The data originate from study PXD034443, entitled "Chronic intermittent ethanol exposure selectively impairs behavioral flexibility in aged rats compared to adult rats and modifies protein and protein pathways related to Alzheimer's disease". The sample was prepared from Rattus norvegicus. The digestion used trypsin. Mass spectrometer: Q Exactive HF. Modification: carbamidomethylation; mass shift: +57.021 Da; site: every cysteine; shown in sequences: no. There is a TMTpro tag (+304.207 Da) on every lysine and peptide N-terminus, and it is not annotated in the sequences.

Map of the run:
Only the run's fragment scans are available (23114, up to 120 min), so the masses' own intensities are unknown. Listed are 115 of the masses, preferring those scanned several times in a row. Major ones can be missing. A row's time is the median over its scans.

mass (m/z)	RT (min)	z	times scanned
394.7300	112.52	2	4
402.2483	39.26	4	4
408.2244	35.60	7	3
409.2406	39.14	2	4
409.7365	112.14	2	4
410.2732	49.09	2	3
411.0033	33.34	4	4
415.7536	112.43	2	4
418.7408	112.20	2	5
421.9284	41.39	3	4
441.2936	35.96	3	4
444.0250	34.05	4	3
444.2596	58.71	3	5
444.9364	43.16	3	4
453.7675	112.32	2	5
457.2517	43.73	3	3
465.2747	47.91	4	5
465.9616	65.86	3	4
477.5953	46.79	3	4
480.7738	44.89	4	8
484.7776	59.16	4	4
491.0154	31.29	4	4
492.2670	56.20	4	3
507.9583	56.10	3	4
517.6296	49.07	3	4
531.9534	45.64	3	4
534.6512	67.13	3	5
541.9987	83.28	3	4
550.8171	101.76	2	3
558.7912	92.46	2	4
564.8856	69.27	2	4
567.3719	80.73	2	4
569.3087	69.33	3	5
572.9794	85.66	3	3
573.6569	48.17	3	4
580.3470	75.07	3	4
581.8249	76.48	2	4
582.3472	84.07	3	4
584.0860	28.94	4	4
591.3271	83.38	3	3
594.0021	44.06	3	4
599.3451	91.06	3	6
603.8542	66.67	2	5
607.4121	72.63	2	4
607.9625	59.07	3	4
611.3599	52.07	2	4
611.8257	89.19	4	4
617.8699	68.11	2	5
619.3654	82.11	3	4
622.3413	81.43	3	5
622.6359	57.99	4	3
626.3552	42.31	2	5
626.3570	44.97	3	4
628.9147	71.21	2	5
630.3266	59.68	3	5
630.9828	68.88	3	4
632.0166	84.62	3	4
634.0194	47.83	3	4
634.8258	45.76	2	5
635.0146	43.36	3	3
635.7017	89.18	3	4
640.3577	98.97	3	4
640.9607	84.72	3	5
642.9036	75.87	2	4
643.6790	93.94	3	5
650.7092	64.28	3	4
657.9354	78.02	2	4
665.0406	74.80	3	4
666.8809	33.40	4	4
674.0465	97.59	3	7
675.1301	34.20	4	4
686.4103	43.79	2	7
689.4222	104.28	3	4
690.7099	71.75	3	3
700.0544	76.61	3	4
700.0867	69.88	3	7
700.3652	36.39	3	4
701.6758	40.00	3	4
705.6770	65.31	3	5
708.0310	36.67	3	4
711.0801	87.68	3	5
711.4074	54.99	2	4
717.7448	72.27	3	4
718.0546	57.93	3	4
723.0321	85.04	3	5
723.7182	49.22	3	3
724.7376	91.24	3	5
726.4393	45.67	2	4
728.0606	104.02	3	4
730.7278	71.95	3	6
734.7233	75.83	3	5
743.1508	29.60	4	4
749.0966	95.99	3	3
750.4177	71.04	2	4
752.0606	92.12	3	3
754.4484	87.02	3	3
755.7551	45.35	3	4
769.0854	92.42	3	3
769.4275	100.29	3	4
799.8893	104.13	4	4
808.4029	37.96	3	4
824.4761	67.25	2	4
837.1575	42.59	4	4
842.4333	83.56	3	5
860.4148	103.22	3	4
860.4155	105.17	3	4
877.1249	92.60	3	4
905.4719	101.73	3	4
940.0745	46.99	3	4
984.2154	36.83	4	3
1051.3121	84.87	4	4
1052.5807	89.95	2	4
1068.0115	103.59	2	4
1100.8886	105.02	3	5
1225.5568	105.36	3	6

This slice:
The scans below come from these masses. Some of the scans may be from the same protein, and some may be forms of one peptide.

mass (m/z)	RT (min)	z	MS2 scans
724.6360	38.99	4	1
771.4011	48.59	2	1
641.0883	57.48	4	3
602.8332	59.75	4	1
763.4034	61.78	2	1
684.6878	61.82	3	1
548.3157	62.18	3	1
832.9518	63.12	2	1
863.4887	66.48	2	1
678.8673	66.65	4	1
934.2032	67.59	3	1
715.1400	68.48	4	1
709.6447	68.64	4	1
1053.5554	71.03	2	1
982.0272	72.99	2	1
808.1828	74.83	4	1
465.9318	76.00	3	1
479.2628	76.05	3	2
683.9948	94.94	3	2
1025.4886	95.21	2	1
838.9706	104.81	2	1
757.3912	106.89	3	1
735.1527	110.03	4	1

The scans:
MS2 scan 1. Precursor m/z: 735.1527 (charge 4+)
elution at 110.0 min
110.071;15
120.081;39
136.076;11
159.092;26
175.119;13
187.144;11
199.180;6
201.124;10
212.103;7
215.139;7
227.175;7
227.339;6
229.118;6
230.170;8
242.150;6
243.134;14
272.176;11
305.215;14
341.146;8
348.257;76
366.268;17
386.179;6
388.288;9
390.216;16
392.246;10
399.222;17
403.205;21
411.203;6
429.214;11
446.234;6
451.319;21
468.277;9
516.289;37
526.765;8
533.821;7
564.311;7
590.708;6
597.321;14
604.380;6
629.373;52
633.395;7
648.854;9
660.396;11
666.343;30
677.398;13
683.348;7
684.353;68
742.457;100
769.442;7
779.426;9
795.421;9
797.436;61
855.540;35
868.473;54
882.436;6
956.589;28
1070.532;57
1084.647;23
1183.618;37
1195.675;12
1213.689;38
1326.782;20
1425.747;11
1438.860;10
Peak labels: y1 +R (175.119), y3 +NN (403.205), y4 +L (516.289), y5 +I (629.373), y6 +I (742.457), y7 +I (855.540), y8 +T (956.589), y9 +Q (1084.647), y10 +E (1213.689), y11 +I (1326.782), b1 +Y (468.277), b2 +E (597.321), b3 +S (684.353), b4 +L (797.436), b5 +A (868.473), b7 +SD (1070.532), b8 +L (1183.618), b10 +LE (1425.747), y3-NH3 (386.179), y9-H2O²⁺ (533.821), y10-H2O (1195.675), b3-H2O (666.343), b4-H2O (779.426), a4 (769.442), int. TI-CO (187.144), int. LL-CO (199.180), int. SL (201.124), int. TI (215.139), int. LL (227.175), int. DL (229.118), int. LE (243.134), int. LEW-H2O (411.203), int. LEW (429.214), immonium Y (136.076), immonium W (159.092), intact tag (305.215)
Best match: YESLASDLLEWIEQTIIILNNR
Posterior probability: 0.99
Source protein: Spectrin beta chain (Sptbn1, A6JQC5)

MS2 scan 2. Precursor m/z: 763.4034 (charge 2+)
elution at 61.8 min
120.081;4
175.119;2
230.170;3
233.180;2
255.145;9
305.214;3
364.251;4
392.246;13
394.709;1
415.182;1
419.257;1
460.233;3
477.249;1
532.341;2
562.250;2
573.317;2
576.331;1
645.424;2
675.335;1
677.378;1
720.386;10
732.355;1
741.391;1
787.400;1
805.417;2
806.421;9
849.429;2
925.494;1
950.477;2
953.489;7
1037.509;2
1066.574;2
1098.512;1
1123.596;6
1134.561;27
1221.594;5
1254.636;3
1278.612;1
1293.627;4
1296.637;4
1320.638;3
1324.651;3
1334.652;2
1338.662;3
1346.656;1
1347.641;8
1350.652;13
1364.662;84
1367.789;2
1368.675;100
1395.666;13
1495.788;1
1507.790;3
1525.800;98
Peak labels: y1 +R (175.119), y4 +GMP (460.233), y5 +I (573.317), y6 +F (720.386), y7 +E (849.429), y8 +T (950.477), y9 +S (1037.509), y10 +P (1134.561), b1 +S (392.246), b3 +PS (576.331), b4 +T (677.378), b5 +E (806.421), b6 +F (953.489), b7 +I (1066.574), b8 +G (1123.596), b9 +M (1254.636), y2-NH3 (255.145), a1 (364.251), a6 (925.494), precursor (1525.800), int. PSTE (415.182), int. PSTEF (562.250), int. PSTEFI (675.335), immonium F (120.081), intact tag (305.214)
Best match: SPSTEFIGMPR
Posterior probability: 0.99
Source protein: Glutamate carboxypeptidase 2 (Folh1, P70627)

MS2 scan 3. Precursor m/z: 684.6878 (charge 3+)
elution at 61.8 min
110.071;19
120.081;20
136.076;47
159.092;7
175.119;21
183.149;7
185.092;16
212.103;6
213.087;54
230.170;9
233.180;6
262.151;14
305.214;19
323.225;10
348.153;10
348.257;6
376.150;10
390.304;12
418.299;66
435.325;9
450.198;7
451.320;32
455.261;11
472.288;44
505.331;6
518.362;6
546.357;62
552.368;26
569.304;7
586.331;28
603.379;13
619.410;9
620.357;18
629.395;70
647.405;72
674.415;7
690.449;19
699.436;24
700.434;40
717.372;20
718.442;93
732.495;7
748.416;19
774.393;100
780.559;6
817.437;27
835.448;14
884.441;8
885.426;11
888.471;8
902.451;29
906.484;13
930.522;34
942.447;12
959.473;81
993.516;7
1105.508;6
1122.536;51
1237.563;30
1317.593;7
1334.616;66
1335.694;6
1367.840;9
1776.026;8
Peak labels: y1 +R (175.119), y2 +S (262.151), y4 +PI (472.288), y5 +N (586.331), y6 +M (717.372), y7 +G (774.393), y8 +Q (902.451), y9 +G (959.473), y10 +Y (1122.536), y11 +D (1237.563), y12 +P (1334.616), b1 +L (418.299), b2 +Q (546.357), b3 +T (647.405), b4 +A (718.442), b6 +PD (930.522), b10 (1335.694), y4-NH3 (455.261), y5-NH3 (569.304), y8-H2O (884.441), y8-NH3 (885.426), y9-NH3 (942.447), y10-NH3 (1105.508), y12-NH3 (1317.593), b3-H2O (629.395), b4-H2O (700.434), a1 (390.304), a2 (518.362), a3 (619.410), a4 (690.449), int. PD-CO (185.092), int. NP (212.103), int. PD (213.087), int. PDY (376.150), immonium Y (136.076), intact tag (305.214)
Best match: LQTAPDYGQGMNPISR
Posterior probability: 0.99
Source protein: Double-stranded RNA-binding protein Staufen homolog 1 (Stau1, Q66HP4)

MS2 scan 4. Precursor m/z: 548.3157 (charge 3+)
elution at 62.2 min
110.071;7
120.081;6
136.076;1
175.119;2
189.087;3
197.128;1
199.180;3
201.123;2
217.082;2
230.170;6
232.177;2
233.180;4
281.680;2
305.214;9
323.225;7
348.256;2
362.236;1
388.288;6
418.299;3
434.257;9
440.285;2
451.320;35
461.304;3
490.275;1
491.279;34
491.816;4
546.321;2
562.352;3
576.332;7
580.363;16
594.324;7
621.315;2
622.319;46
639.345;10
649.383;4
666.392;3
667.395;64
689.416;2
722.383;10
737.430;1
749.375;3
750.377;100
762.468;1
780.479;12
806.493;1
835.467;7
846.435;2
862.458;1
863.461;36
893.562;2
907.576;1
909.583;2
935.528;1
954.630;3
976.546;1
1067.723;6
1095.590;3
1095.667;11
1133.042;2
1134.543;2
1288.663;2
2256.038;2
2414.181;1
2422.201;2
Peak labels: y1 +K (451.320), y2 +E (580.363), y3 +S (667.395), y4 +I (780.479), y5 +L (893.562), b1 +E (434.257), b2 +G (491.279), b3 +M (622.319), b4 +Q (750.377), b5 +L (863.461), b6 +I (976.546), y2-H2O (562.352), y2-H2O²⁺ (281.680), y3-H2O (649.383), y4-H2O (762.468), b5-NH3 (846.435), a3 (594.324), a4 (722.383), a5 (835.467), int. SE-CO (189.087), int. IS (201.123), int. SE (217.082), intact tag (305.214)
Best match: EGMQLISEK
Posterior probability: 0.99
Source protein: Spectrin beta chain (Sptbn1, A6JQC5)

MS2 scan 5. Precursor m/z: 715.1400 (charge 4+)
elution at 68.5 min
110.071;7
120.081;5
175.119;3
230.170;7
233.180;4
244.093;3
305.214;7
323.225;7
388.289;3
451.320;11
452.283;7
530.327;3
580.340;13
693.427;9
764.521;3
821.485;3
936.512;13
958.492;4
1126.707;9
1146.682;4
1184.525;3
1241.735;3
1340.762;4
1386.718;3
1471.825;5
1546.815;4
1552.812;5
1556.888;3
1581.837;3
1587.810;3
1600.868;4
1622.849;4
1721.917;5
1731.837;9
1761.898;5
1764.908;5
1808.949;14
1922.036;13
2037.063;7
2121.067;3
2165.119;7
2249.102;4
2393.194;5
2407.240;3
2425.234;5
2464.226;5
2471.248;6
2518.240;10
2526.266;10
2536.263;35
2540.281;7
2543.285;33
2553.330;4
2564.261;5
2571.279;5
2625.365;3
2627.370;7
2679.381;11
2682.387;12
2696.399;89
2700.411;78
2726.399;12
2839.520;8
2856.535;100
Peak labels: y1 +K (451.320), y4 +NKE (1126.707), y5 +D (1241.735), y7 +TE (1471.825), y8 +E(+21.98) (1622.849), y9 +V (1721.917), y10 +S (1808.949), y11 +I (1922.036), y12 +D (2037.063), y13 +Q (2165.119), b1 +F (452.283), b2 +Q (580.340), b3 +I (693.427), b4 +Q (821.485), b5 +D (936.512), b9 (1386.718), b12 +TED (1731.837), b15 +NKE (2407.240), immonium F (120.081), intact tag (305.214)
Best match: FQIQDISVETEDNKEK plus a sodium ion in place of a proton (+21.982 Da), site not determined
Posterior probability: 0.90
Source protein: Spectrin beta chain (Sptbn1, A6JQC5)

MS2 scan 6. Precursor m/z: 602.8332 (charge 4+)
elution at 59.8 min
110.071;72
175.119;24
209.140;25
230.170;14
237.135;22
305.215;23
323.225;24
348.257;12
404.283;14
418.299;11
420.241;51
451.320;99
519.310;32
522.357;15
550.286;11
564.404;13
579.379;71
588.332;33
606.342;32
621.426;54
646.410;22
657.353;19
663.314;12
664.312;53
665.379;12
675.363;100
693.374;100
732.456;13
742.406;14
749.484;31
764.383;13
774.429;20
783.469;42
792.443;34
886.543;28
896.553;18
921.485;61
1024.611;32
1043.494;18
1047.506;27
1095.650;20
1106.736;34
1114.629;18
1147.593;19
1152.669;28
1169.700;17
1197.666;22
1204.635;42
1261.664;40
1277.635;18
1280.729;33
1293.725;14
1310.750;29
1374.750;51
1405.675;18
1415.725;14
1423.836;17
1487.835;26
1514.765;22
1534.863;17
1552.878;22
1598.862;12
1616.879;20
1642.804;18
Peak labels: y1 +K (451.320), y2 +I (564.404), y3 +G (621.426), y4 +Q (749.484), y5 +H (886.543), y7 +NN (1114.629), y8 +M(+15.99) (1261.664), y9 +L (1374.750), y10 +L (1487.835), y11 +E (1616.879), b1 +D (420.241), b2 +V (519.310), b3 +S (606.342), b4 +S (693.374), b5 +V (792.443), b6 +E (921.485), y4-NH3 (732.456), y8-CH4SO (1197.666), y9-CH4SO (1310.750), y10-CH4SO (1423.836), y11-CH4SO (1552.878), y11-H2O (1598.862), b3-H2O (588.332), b4-H2O (675.363), b5-H2O (774.429), b12-NH3 (1642.804), a4 (665.379), immonium H (110.071), intact tag (305.215)
Best match: DVSSVELLM(+15.99)NNHQGIK
Posterior probability: 0.99
Source protein: Spectrin beta chain (Sptbn1, A6JQC5)

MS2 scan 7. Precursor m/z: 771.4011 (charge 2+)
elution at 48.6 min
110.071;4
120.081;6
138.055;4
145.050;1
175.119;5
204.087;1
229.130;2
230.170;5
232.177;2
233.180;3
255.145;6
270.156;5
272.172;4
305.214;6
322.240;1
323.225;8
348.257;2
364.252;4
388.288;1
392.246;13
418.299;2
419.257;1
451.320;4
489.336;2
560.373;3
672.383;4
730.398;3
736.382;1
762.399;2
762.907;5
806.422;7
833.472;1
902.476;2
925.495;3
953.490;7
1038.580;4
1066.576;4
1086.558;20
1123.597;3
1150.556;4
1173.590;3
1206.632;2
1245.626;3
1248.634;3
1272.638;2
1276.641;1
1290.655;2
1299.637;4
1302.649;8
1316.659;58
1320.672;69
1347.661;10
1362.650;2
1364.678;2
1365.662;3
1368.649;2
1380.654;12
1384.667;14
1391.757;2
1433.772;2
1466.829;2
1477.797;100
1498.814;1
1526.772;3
Against scan 2, this peptide measures about 16.00 Da heavier. Shared peaks include that scan's b1, b5, b6, b7, b8 and y1. Shifted by that mass: that scan's y6 to 736.382, y10 to 1150.556.
Peak labels: y1 +R (175.119), y2 +P (272.172), y6 (736.382), y10 (1150.556), b1 +S (392.246), b5 (806.422), b6 +F (953.490), b7 +I (1066.576), b8 +G (1123.597), y2-NH3 (255.145), y6-CH4SO (672.383), y8-CH4SO (902.476), y10-CH4SO (1086.558), b9-CH4SO (1206.632), a1 (364.252), a6 (925.495), a7 (1038.580), precursor-H2O²⁺ (762.399), immonium F (120.081), intact tag (305.214)
Best match: SPSTEFIGM(+15.99)PR
Posterior probability: 0.90
Source protein: Glutamate carboxypeptidase 2 (Folh1, P70627)

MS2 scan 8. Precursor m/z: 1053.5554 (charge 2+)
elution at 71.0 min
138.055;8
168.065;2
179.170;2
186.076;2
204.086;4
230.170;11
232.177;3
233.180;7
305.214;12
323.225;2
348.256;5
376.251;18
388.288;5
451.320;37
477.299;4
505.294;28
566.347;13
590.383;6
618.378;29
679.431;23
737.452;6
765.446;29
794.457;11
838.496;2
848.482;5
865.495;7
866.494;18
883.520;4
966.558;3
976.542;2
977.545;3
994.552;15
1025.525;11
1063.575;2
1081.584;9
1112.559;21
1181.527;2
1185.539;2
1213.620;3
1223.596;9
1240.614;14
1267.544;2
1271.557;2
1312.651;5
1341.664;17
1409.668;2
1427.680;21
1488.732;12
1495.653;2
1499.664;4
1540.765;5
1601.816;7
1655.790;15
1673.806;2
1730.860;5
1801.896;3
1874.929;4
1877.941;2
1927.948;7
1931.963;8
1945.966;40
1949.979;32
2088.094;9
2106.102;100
Peak labels: y1 +K (451.320), y2 +D (566.347), y3 +L (679.431), y4 +D (794.457), y5 +A (865.495), y6 +C (1025.525), y7 +S (1112.559), y8 +Q (1240.614), y9 +T (1341.664), y10 +F (1488.732), y11 +L (1601.816), y12 +E (1730.860), b1 +A (376.251), b2 +E (505.294), b3 +L (618.378), b4 +F (765.446), b5 +T (866.494), b6 +Q (994.552), b7 +S (1081.584), b9 +CA (1312.651), b10 +D (1427.680), b11 +L (1540.765), b12 +D (1655.790), b5-H2O (848.482), b6-H2O (976.542), b7-H2O (1063.575), b8-H2O (1223.596), b10-H2O (1409.668), a1 (348.256), a2 (477.299), a3 (590.383), a4 (737.452), a5 (838.496), a6 (966.558), precursor (2106.102), intact tag (305.214), b6-H2O iso1 (977.545)
Best match: AELFTQSCADLDK
Posterior probability: 0.99
Source protein: Spectrin beta chain (Sptbn1, A6JQC5)

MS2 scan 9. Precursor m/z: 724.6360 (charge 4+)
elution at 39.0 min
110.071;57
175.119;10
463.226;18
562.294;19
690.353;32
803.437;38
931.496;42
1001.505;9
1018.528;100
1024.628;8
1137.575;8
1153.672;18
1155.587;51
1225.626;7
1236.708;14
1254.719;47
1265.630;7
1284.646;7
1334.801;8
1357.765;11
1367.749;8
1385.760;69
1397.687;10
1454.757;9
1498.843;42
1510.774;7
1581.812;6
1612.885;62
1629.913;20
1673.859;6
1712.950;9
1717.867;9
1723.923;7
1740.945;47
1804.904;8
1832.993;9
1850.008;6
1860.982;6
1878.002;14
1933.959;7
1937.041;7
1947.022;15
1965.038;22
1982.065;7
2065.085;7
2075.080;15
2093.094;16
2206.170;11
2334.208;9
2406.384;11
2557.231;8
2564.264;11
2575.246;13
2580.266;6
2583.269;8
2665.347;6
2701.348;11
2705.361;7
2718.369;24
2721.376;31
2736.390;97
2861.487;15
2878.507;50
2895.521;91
Peak labels: y1 +R (175.119), y4 +SSN (463.226), y5 +V (562.294), y6 +Q (690.353), y7 +L (803.437), y8 +Q (931.496), y9 +S (1018.528), y10 +H (1155.587), y12 +NQ (1397.687), y13 +L (1510.774), b4 (1024.628), b5 +E (1153.672), b6 +T (1254.719), b7 +M (1385.760), b8 +L (1498.843), b9 +N (1612.885), b10 +Q (1740.945), b11 +H (1878.002), b12 +S (1965.038), b13 +Q (2093.094), b14 +L (2206.170), y9-NH3 (1001.505), y10-H2O (1137.575), y11-H2O (1265.630), b6-H2O (1236.708), b7-H2O (1367.749), b10-NH3 (1723.923), b11-NH3 (1860.982), b12-H2O (1947.022), b13-H2O (2075.080), a7 (1357.765), a10 (1712.950), a11 (1850.008), a12 (1937.041), precursor (2895.521), immonium H (110.071)
Best match: GKTEETMLNQHSQLQVSSNR
Posterior probability: 0.99
Source protein: Prickle planar cell polarity protein 2 (Prickle2, A0ABK0LLG8)

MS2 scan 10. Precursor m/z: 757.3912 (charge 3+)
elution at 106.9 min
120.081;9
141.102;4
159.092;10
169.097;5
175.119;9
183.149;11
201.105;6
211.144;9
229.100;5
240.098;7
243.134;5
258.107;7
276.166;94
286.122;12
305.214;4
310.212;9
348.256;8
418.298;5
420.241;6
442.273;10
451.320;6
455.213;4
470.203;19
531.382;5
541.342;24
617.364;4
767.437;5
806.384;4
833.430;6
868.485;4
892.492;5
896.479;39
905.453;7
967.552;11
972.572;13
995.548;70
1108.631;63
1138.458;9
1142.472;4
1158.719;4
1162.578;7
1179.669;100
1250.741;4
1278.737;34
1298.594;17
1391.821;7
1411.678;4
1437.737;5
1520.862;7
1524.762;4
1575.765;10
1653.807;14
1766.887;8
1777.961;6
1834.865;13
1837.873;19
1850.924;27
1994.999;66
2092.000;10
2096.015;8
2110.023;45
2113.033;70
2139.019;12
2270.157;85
Peak labels: y1 +R (175.119), y2 +T (276.166), y5 +LID (617.364), y8 +LLE (972.572), y12 (1437.737), y16 (1850.924), b1 +D (420.241), b5 (833.430), b9 (1298.594), b10 +L (1411.678), b11 +L (1524.762), b12 +E (1653.807), b13 +L (1766.887), b15 +ID (1994.999), precursor (2270.157), immonium W (159.092), intact tag (305.214)
Best match: DGLNEAWADLLELIDTR and a sodium ion in place of a proton (+21.982 Da), position not fixed by the fragments
Posterior probability: 0.90
Source protein: Spectrin beta chain (Sptbn1, A6JQC5)

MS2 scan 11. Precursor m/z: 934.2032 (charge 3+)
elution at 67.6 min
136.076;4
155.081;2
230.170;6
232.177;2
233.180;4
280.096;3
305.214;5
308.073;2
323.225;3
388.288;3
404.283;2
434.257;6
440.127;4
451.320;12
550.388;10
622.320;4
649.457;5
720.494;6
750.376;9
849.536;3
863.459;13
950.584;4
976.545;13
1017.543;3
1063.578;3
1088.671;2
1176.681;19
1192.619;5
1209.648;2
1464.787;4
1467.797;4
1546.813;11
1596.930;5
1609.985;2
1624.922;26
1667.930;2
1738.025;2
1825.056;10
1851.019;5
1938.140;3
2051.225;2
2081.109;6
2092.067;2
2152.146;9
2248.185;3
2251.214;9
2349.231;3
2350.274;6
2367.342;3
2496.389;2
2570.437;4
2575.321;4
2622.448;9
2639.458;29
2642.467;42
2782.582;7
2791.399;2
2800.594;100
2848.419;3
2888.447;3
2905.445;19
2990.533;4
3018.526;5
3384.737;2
Against scan 4, this peptide measures about 1157.66 Da heavier. Shared peaks include scan 4's b1, b3, b4, b5, b6 and y1. Shifted by that mass: scan 4's y2 to 1738.025 (y10 here), y3 to 1825.056 (y11 here), y4 to 1938.140 (y12 here), y5 to 2051.225 (y13 here).
Peak labels: y1 +K (451.320), y2 +V (550.388), y3 +V (649.457), y4 +A (720.494), y5 +E (849.536), y6 +T (950.584), y8 +PE (1176.681), y10 +EK (1738.025), y11 +S (1825.056), y12 +I (1938.140), y13 +L (2051.225), y16 +GMQ (2367.342), b1 +E (434.257), b3 +GM (622.320), b4 +Q (750.376), b5 +L (863.459), b6 +I (976.545), b7 +S (1063.578), b8 +E (1192.619), b9 +K (1624.922), b11 +PE (1851.019), b13 +TE (2081.109), b14 +A (2152.146), b15 +V (2251.214), b16 +V (2350.274), a9 (1596.930), precursor (2800.594), intact tag (305.214)
Best match: EGMQLISEKPETEAVVK
Posterior probability: 0.99
Source protein: Spectrin beta chain (Sptbn1, A6JQC5)

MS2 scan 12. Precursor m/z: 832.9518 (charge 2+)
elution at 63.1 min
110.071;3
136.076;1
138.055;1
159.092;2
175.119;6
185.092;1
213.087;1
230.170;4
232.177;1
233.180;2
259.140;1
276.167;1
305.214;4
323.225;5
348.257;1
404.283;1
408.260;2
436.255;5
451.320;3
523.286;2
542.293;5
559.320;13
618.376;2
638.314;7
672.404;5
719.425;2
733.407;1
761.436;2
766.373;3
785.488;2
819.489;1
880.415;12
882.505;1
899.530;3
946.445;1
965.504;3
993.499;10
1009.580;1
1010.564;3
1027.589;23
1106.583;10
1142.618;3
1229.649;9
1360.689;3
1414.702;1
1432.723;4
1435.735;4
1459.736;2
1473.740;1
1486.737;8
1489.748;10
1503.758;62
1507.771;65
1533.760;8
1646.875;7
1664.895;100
Peak labels: y1 +R (175.119), y2 +T (276.167), y5 +PSV (559.320), y6 +I (672.404), y7 +I (785.488), y8 +N (899.530), y9 +Q (1027.589), y10 +D (1142.618), y11 +S (1229.649), b1 +M (436.255), b2 +S (523.286), b3 +D (638.314), b4 +Q (766.373), b5 +N (880.415), b6 +I (993.499), b7 +I (1106.583), y2-NH3 (259.140), y5-NH3 (542.293), y8-NH3 (882.505), y9-H2O (1009.580), y9-NH3 (1010.564), a1 (408.260), a6 (965.504), precursor (1664.895), intact tag (305.214)
Best match: MSDQNIIPSVTR
Posterior probability: 0.99
Source protein: GRB10 interacting GYF protein 2 (Gigyf2, A0A096MKC0)

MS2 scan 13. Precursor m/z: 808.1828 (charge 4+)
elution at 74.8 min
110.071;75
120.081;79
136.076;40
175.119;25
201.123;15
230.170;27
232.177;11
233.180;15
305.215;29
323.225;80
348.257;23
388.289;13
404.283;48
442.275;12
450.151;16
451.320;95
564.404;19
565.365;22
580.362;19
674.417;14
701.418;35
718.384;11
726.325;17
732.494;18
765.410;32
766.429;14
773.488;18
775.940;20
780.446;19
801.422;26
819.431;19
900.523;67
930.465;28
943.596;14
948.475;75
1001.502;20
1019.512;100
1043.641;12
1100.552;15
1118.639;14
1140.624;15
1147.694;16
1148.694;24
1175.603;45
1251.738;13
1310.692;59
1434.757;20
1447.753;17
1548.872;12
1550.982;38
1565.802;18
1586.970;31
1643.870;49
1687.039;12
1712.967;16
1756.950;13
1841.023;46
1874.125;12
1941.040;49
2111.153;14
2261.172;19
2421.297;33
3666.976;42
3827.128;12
Peak labels: y1 +K (451.320), y7 (1100.552), y9 +PI (1310.692), y10 +H (1447.753), y12 +PV (1643.870), y13 +I (1756.950), y15 +PS (1941.040), y17 +GL (2111.153), b1 +H (442.275), b3 +EF (718.384), b4 +T (819.431), b5 +E (948.475), b6 +A (1019.512), b8 +VG (1175.603), b4-H2O (801.422), b5-H2O (930.465), b6-H2O (1001.502), int. SI (201.123), immonium H (110.071), immonium F (120.081), immonium Y (136.076), intact tag (305.215)
Best match: HEFTEAVGLPSIPVHPIGYDDAQK as its M+1 isotope
Posterior probability: 0.99
Source protein: Glutamate carboxypeptidase 2 (Folh1, P70627)

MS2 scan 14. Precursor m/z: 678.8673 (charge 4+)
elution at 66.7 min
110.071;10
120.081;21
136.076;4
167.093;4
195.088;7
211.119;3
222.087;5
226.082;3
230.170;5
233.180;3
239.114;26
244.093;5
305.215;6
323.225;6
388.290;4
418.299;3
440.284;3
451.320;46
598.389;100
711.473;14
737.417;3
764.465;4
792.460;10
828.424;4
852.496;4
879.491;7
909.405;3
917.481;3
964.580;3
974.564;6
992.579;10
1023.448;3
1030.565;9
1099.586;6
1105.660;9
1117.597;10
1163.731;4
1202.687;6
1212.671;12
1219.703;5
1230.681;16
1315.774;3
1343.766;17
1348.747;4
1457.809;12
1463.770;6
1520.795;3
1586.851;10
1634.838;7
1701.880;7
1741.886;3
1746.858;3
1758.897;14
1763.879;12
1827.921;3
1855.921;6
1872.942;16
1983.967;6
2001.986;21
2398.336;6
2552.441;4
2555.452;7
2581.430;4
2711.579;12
Peak labels: y1 +K (451.320), y2 +F (598.389), y3 +I (711.473), b5 (917.481), b6 +I (1030.565), b7 +S (1117.597), b8 +I (1230.681), b9 +I (1343.766), b10 +N (1457.809), b11 +E (1586.851), b12 +D (1701.880), b13 +G (1758.897), b14 +N (1872.942), b15 +E (2001.986), b7-H2O (1099.586), b8-H2O (1212.671), b13-NH3 (1741.886), b14-NH3 (1855.921), b15-H2O (1983.967), a8 (1202.687), a9 (1315.774), int. NE-H2O (226.082), int. NE (244.093), immonium H (110.071), immonium F (120.081), immonium Y (136.076), intact tag (305.215)
Best match: THPNYISIINEDGNEIFK
Posterior probability: 0.99
Source protein: Glutamate carboxypeptidase 2 (Folh1, P70627)

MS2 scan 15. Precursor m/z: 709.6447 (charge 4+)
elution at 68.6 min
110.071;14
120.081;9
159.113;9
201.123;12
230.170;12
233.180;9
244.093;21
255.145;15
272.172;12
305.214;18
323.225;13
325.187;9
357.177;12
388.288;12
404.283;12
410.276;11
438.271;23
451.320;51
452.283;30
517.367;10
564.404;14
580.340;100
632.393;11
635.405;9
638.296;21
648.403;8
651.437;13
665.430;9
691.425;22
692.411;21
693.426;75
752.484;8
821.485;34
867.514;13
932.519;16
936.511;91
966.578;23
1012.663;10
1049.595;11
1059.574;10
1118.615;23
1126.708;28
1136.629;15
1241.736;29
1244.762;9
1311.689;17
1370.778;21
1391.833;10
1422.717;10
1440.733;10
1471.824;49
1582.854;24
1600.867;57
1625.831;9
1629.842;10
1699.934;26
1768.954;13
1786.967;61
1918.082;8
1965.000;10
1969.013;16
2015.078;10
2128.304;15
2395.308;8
Against scan 5, this peptide measures about 21.98 Da lighter. Recurring here: scan 5's b2, b3, b4, b5, y1, y4, y5 and y7. Moved by the same mass: scan 5's y8 to 1600.867, y9 to 1699.934, y10 to 1786.967, y12 to 2015.078.
Peak labels: y1 +K (451.320), y3 +KE (1012.663), y4 +N (1126.708), y5 +D (1241.736), y6 +E (1370.778), y7 +T (1471.824), y8 +E (1600.867), y9 +V (1699.934), y10 +S (1786.967), y12 +DI (2015.078), b1 +F (452.283), b2 +Q (580.340), b3 +I (693.426), b4 +Q (821.485), b5 +D (936.511), b6 +I (1049.595), b7 +S (1136.629), y8-H2O (1582.854), y10-H2O (1768.954), b7-H2O (1118.615), a3 (665.430), int. IS (201.123), int. QD (244.093), int. IQD (357.177), immonium F (120.081), intact tag (305.214)
Best match: FQIQDISVETEDNKEK
Posterior probability: 0.99
Source protein: Spectrin beta chain (Sptbn1, A6JQC5)

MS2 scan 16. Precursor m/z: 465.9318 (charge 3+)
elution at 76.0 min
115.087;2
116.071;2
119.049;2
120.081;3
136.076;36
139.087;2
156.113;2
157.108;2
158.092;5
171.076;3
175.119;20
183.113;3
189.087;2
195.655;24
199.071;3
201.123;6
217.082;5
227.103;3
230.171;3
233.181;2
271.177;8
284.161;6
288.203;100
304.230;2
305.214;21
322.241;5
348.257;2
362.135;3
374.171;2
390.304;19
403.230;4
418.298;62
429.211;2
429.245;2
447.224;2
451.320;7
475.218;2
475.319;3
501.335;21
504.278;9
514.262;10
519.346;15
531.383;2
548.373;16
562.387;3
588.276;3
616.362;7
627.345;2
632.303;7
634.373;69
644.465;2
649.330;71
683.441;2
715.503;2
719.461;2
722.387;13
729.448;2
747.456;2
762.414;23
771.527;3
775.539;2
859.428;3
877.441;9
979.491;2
Peak labels: y1 +R (175.119), y2 +L (288.203), y3 +D (403.230), y5 +YT(-18.01) (649.330), y6 +L (762.414), y7 +D (877.441), b1 +I (418.298), b2 +T (519.346), b3 +D (634.373), b4 +L (747.456), y1-H2O (157.108), y1-NH3 (158.092), y2-NH3 (271.177), y5-NH3 (632.303), y7-H2O (859.428), b2-H2O (501.335), b3-H2O (616.362), b4-H2O (729.448), a1 (390.304), a4 (719.461), int. T(-18.01)D-CO (171.076), int. TD-CO (189.087), int. T(-18.01)D (199.071), int. TD (217.082), int. YT(-18.01)D (362.135), int. DLYT(-18.01) (475.218), immonium Y (136.076), intact tag (305.214)
Best match: ITDLYT(-18.01)DLR
Posterior probability: 0.40
Source protein: Spectrin beta chain (Sptbn1, A6JQC5), if the peptide is right

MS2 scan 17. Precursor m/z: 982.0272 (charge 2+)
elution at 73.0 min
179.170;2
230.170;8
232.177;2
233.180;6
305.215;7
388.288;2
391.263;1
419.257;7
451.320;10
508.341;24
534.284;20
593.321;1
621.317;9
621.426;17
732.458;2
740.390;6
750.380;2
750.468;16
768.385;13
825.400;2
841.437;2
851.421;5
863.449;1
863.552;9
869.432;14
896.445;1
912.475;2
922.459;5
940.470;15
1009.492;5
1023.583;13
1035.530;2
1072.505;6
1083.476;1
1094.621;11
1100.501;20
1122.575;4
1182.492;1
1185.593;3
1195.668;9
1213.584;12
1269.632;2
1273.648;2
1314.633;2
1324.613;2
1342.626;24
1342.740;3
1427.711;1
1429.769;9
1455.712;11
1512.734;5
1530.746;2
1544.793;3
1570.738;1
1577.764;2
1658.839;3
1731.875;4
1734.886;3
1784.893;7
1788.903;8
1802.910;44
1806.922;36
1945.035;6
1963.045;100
Peak labels: y1 +K (451.320), y2 +G (508.341), y3 +L (621.426), y4 +E (750.468), y5 +I (863.552), y6 +C (1023.583), y7 +A (1094.621), y8 +T (1195.668), y9 +F (1342.740), y10 +S (1429.769), y11 +D (1544.793), b1 +N (419.257), b2 +D (534.284), b3 +S (621.317), b4 +F (768.385), b5 +T (869.432), b6 +A (940.470), b7 +C (1100.501), b8 +I (1213.584), b9 +E (1342.626), b10 +L (1455.712), b11 +G (1512.734), y4-H2O (732.458), b4-H2O (750.380), b5-H2O (851.421), b6-H2O (922.459), b7-NH3 (1083.476), b9-H2O (1324.613), a1 (391.263), a3 (593.321), a4 (740.390), a5 (841.437), a6 (912.475), a7 (1072.505), a8 (1185.593), a9 (1314.633), a10 (1427.711), precursor (1963.045), intact tag (305.215)
Best match: NDSFTACIELGK
Posterior probability: 0.99
Source protein: Spectrin beta chain (Sptbn1, A6JQC5)

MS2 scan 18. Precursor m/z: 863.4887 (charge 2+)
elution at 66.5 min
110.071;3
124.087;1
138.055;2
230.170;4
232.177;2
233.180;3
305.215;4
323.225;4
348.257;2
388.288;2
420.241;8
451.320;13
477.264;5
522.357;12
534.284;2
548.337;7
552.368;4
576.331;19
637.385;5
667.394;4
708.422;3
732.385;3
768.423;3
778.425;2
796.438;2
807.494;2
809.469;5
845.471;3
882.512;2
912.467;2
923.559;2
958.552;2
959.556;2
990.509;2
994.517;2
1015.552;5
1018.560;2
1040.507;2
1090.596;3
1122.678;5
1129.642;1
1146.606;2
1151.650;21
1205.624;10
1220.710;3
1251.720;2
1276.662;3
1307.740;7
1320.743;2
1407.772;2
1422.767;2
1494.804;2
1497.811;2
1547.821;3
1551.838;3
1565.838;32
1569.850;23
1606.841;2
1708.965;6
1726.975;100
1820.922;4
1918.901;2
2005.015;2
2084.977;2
Peak labels: y1 +K (451.320), y2 +A (522.357), y3 +D (637.385), y4 +A (708.422), y5 +T (809.469), b1 +D (420.241), b2 +G (477.264), b3 +V (576.331), b7 (1018.560), a3 (548.337), intact tag (305.215)
Best match: DGVPMLTADAK
Posterior probability: 0.99
Source protein: Junctional adhesion molecule A (F11r, Q9JHY1)

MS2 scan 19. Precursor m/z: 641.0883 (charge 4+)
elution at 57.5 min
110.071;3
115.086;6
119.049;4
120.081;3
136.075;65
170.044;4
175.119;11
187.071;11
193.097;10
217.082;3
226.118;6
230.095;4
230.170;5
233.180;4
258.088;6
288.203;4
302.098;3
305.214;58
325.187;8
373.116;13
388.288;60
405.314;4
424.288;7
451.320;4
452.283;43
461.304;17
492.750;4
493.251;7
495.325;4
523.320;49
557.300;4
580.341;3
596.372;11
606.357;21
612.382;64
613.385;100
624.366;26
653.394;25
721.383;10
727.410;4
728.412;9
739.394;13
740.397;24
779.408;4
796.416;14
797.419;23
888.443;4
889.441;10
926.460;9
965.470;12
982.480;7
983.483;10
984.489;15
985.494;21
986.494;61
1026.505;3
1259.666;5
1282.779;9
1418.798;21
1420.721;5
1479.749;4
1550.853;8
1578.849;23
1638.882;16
Peak labels: y1 +R (175.119), y2 +I (288.203), y5 +PQV (612.382), y6 +D (727.410), y8 +PC (984.489), y8²⁺ (492.750), b1 +F (452.283), b2 +A (523.320), b3 +T (624.366), b4 +D (739.394), b5 +G (796.416), b7 +EG (982.480), b3-H2O (606.357), b4-H2O (721.383), a1 (424.288), a2 (495.325), a3 (596.372), int. DGE (302.098), int. PQV (325.187), int. PCD (373.116), int. GYK (653.394), immonium F (120.081), immonium Y (136.075), intact tag (305.214)
Best match: FATDGEGYKPCDPQVIR
Posterior probability: 0.99
Source protein: Spectrin beta chain (Sptbn1, A6JQC5)

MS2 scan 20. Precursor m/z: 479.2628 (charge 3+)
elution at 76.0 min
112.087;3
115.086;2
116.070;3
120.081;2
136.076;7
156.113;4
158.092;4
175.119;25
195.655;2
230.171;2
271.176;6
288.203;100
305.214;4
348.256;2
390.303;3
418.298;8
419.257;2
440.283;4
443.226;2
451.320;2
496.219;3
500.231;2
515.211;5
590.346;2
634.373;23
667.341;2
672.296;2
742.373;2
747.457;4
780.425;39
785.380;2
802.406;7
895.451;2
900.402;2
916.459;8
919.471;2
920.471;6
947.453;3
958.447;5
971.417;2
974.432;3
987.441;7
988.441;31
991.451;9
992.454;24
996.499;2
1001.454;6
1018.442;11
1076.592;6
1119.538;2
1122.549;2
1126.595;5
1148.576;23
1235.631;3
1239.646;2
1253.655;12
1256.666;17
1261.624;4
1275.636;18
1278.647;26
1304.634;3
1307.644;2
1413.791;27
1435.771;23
Peak labels: none made
Best match: not identified

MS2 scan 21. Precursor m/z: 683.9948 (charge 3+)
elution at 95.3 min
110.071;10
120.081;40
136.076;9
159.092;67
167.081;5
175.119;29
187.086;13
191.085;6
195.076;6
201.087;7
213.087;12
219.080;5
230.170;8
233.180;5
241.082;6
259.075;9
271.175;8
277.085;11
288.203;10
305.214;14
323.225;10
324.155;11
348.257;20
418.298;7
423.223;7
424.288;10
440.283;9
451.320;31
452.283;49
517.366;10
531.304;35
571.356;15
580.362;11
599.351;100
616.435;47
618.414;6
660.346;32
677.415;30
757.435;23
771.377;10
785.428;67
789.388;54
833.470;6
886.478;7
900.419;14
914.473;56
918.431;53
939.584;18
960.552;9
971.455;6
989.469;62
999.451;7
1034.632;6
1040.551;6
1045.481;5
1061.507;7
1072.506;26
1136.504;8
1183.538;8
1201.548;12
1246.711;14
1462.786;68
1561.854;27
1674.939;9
Peak labels: y1 +R (175.119), y2 +I (288.203), y4 +GW (531.304), y5 +E (660.346), y6 +E (789.388), y7 +E (918.431), y8 +A (989.469), y9 +M(+15.99) (1136.504), b1 +F (452.283), b2 +F (599.351), b3 +W (785.428), b4 +E (914.473), b5 +M(+15.99) (1061.507), y2-NH3 (271.175), y6-H2O (771.377), y7-H2O (900.419), y8-H2O (971.455), y9-CH4SO (1072.506), y10-CH4SO (1201.548), a1 (424.288), a2 (571.356), a3 (757.435), a4 (886.478), int. M(+15.99)A-CO (191.085), int. AE (201.087), int. M(+15.99)A (219.080), int. EM(+15.99)-H2O (259.075), int. EM(+15.99) (277.085), immonium F (120.081), immonium W (159.092), intact tag (305.214)
Best match: FFWEM(+15.99)AEEEGWIR
Posterior probability: 0.99
Source protein: Spectrin beta chain (Sptbn1, A6JQC5)

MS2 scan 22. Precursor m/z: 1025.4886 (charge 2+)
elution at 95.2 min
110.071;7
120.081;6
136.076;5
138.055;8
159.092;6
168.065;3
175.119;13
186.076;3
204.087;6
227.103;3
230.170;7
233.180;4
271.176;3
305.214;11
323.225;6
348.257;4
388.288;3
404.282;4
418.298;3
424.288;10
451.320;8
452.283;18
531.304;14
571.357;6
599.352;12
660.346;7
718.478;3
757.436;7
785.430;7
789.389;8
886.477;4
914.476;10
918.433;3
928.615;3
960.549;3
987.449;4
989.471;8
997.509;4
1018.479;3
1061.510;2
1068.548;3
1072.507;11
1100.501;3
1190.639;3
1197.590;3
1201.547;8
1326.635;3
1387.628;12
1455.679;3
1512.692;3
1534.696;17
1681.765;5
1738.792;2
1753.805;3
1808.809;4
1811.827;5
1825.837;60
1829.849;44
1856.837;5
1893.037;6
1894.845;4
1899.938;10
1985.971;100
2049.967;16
Same neutral mass as scan 21, at another charge and at about the same time. The peaks in common include scan 21's b4, b5, y1, y4, y5, y6, y7 and y8.
Peak labels: y1 +R (175.119), y4 +GWI (531.304), y5 +E (660.346), y6 +E (789.389), y7 +E (918.433), y8 +A (989.471), b1 +F (452.283), b2 +F (599.352), b3 +W (785.430), b4 +E (914.476), b5 +M(+15.99) (1061.510), y2-NH3 (271.176), y9-CH4SO (1072.507), y10-CH4SO (1201.547), y11-CH4SO (1387.628), y12-CH4SO (1534.696), b5-CH4SO (997.509), b6-CH4SO (1068.548), b7-CH4SO (1197.590), b8-CH4SO (1326.635), b9-CH4SO (1455.679), b10-CH4SO (1512.692), a1 (424.288), a2 (571.357), a3 (757.436), a4 (886.477), precursor (2049.967), immonium F (120.081), immonium W (159.092), intact tag (305.214)
Best match: FFWEM(+15.99)AEEEGWIR
Posterior probability: 0.99
Source protein: Spectrin beta chain (Sptbn1, A6JQC5)

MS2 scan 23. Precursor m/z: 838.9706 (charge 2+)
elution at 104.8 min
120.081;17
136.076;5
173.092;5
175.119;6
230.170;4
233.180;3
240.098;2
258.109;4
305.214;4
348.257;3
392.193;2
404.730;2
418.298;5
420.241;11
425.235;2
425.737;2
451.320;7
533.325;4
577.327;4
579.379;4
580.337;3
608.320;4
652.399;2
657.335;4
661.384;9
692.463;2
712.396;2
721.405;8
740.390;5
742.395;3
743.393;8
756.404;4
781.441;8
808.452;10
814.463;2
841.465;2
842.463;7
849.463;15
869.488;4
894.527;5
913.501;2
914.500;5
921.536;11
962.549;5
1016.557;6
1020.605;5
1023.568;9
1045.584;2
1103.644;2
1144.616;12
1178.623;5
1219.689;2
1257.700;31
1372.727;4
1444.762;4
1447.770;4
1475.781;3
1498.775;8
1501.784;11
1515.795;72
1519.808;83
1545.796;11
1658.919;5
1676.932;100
Peak labels: y1 +R (175.119), y5 (657.335), y6 +V (756.404), y7 +L (869.488), y8 +F (1016.557), y9 +Q (1144.616), y10 +L (1257.700), b1 +D (420.241), b2 +L (533.325), b3 +Q (661.384), b4 +F (808.452), b5 +L (921.536), b6 +V (1020.605), y3-NH3 (392.193), b7-H2O (1103.644), precursor (1676.932), immonium F (120.081), intact tag (305.214)
Best match: DLQFLVTFFSR
Posterior probability: 0.99
Source protein: UPF0598 protein C8orf82 homolog (Q642A4)

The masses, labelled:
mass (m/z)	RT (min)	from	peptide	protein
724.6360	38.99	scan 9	GKTEETMLNQHSQLQVSSNR	Prickle2
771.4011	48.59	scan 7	SPSTEFIGM(+15.99)PR	Folh1
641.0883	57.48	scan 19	FATDGEGYKPCDPQVIR	Sptbn1
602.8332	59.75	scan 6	DVSSVELLM(+15.99)NNHQGIK	Sptbn1
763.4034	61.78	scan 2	SPSTEFIGMPR	Folh1
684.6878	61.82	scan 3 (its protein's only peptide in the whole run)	LQTAPDYGQGMNPISR	Stau1 (rests on one peptide)
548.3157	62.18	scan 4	EGMQLISEK	Sptbn1
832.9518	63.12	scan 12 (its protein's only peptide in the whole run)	MSDQNIIPSVTR	Gigyf2 (rests on one peptide)
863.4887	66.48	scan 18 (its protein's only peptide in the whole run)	DGVPMLTADAK	F11r (rests on one peptide)
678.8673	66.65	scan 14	THPNYISIINEDGNEIFK	Folh1
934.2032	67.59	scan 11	EGMQLISEKPETEAVVK	Sptbn1
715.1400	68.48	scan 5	FQIQDISVETEDNKEK with a sodium ion in place of a proton (+21.982 Da) (unlocalised)	Sptbn1
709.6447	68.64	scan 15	FQIQDISVETEDNKEK	Sptbn1
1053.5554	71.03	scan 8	AELFTQSCADLDK	Sptbn1
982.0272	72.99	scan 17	NDSFTACIELGK	Sptbn1
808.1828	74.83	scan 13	HEFTEAVGLPSIPVHPIGYDDAQK as its M+1 isotope	Folh1
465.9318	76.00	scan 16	ITDLYT(-18.01)DLR (only a guess)	Sptbn1, if the peptide is right
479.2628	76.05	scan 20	not assigned	-
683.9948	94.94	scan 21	FFWEM(+15.99)AEEEGWIR	Sptbn1
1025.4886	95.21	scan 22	FFWEM(+15.99)AEEEGWIR	Sptbn1
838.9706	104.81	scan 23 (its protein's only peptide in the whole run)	DLQFLVTFFSR	UPF0598 protein C8orf82 homolog (Q642A4) (rests on one peptide)
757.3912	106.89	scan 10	DGLNEAWADLLELIDTR and a sodium ion in place of a proton (+21.982 Da), position not fixed by the fragments	Sptbn1
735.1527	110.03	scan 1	YESLASDLLEWIEQTIIILNNR	Sptbn1

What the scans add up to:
- Scans 1, 4, 5, 6, 8, 10, 11, 15, 17, 19, 21 and 22: 10 peptides of Spectrin beta chain (Sptbn1, A6JQC5). These scans cover residues 157-172, 307-328, 594-610, 643-655, 1336-1352, 1382-1394, 1781-1797, 1942-1957 and 1964-1975 of its 2363 residues. Scan 16 may belong here too.
- Scans 2, 7, 13 and 14: 3 peptides of Glutamate carboxypeptidase 2 (Folh1, P70627). These scans cover residues 125-142, 283-306 and 503-513 of its 752 residues.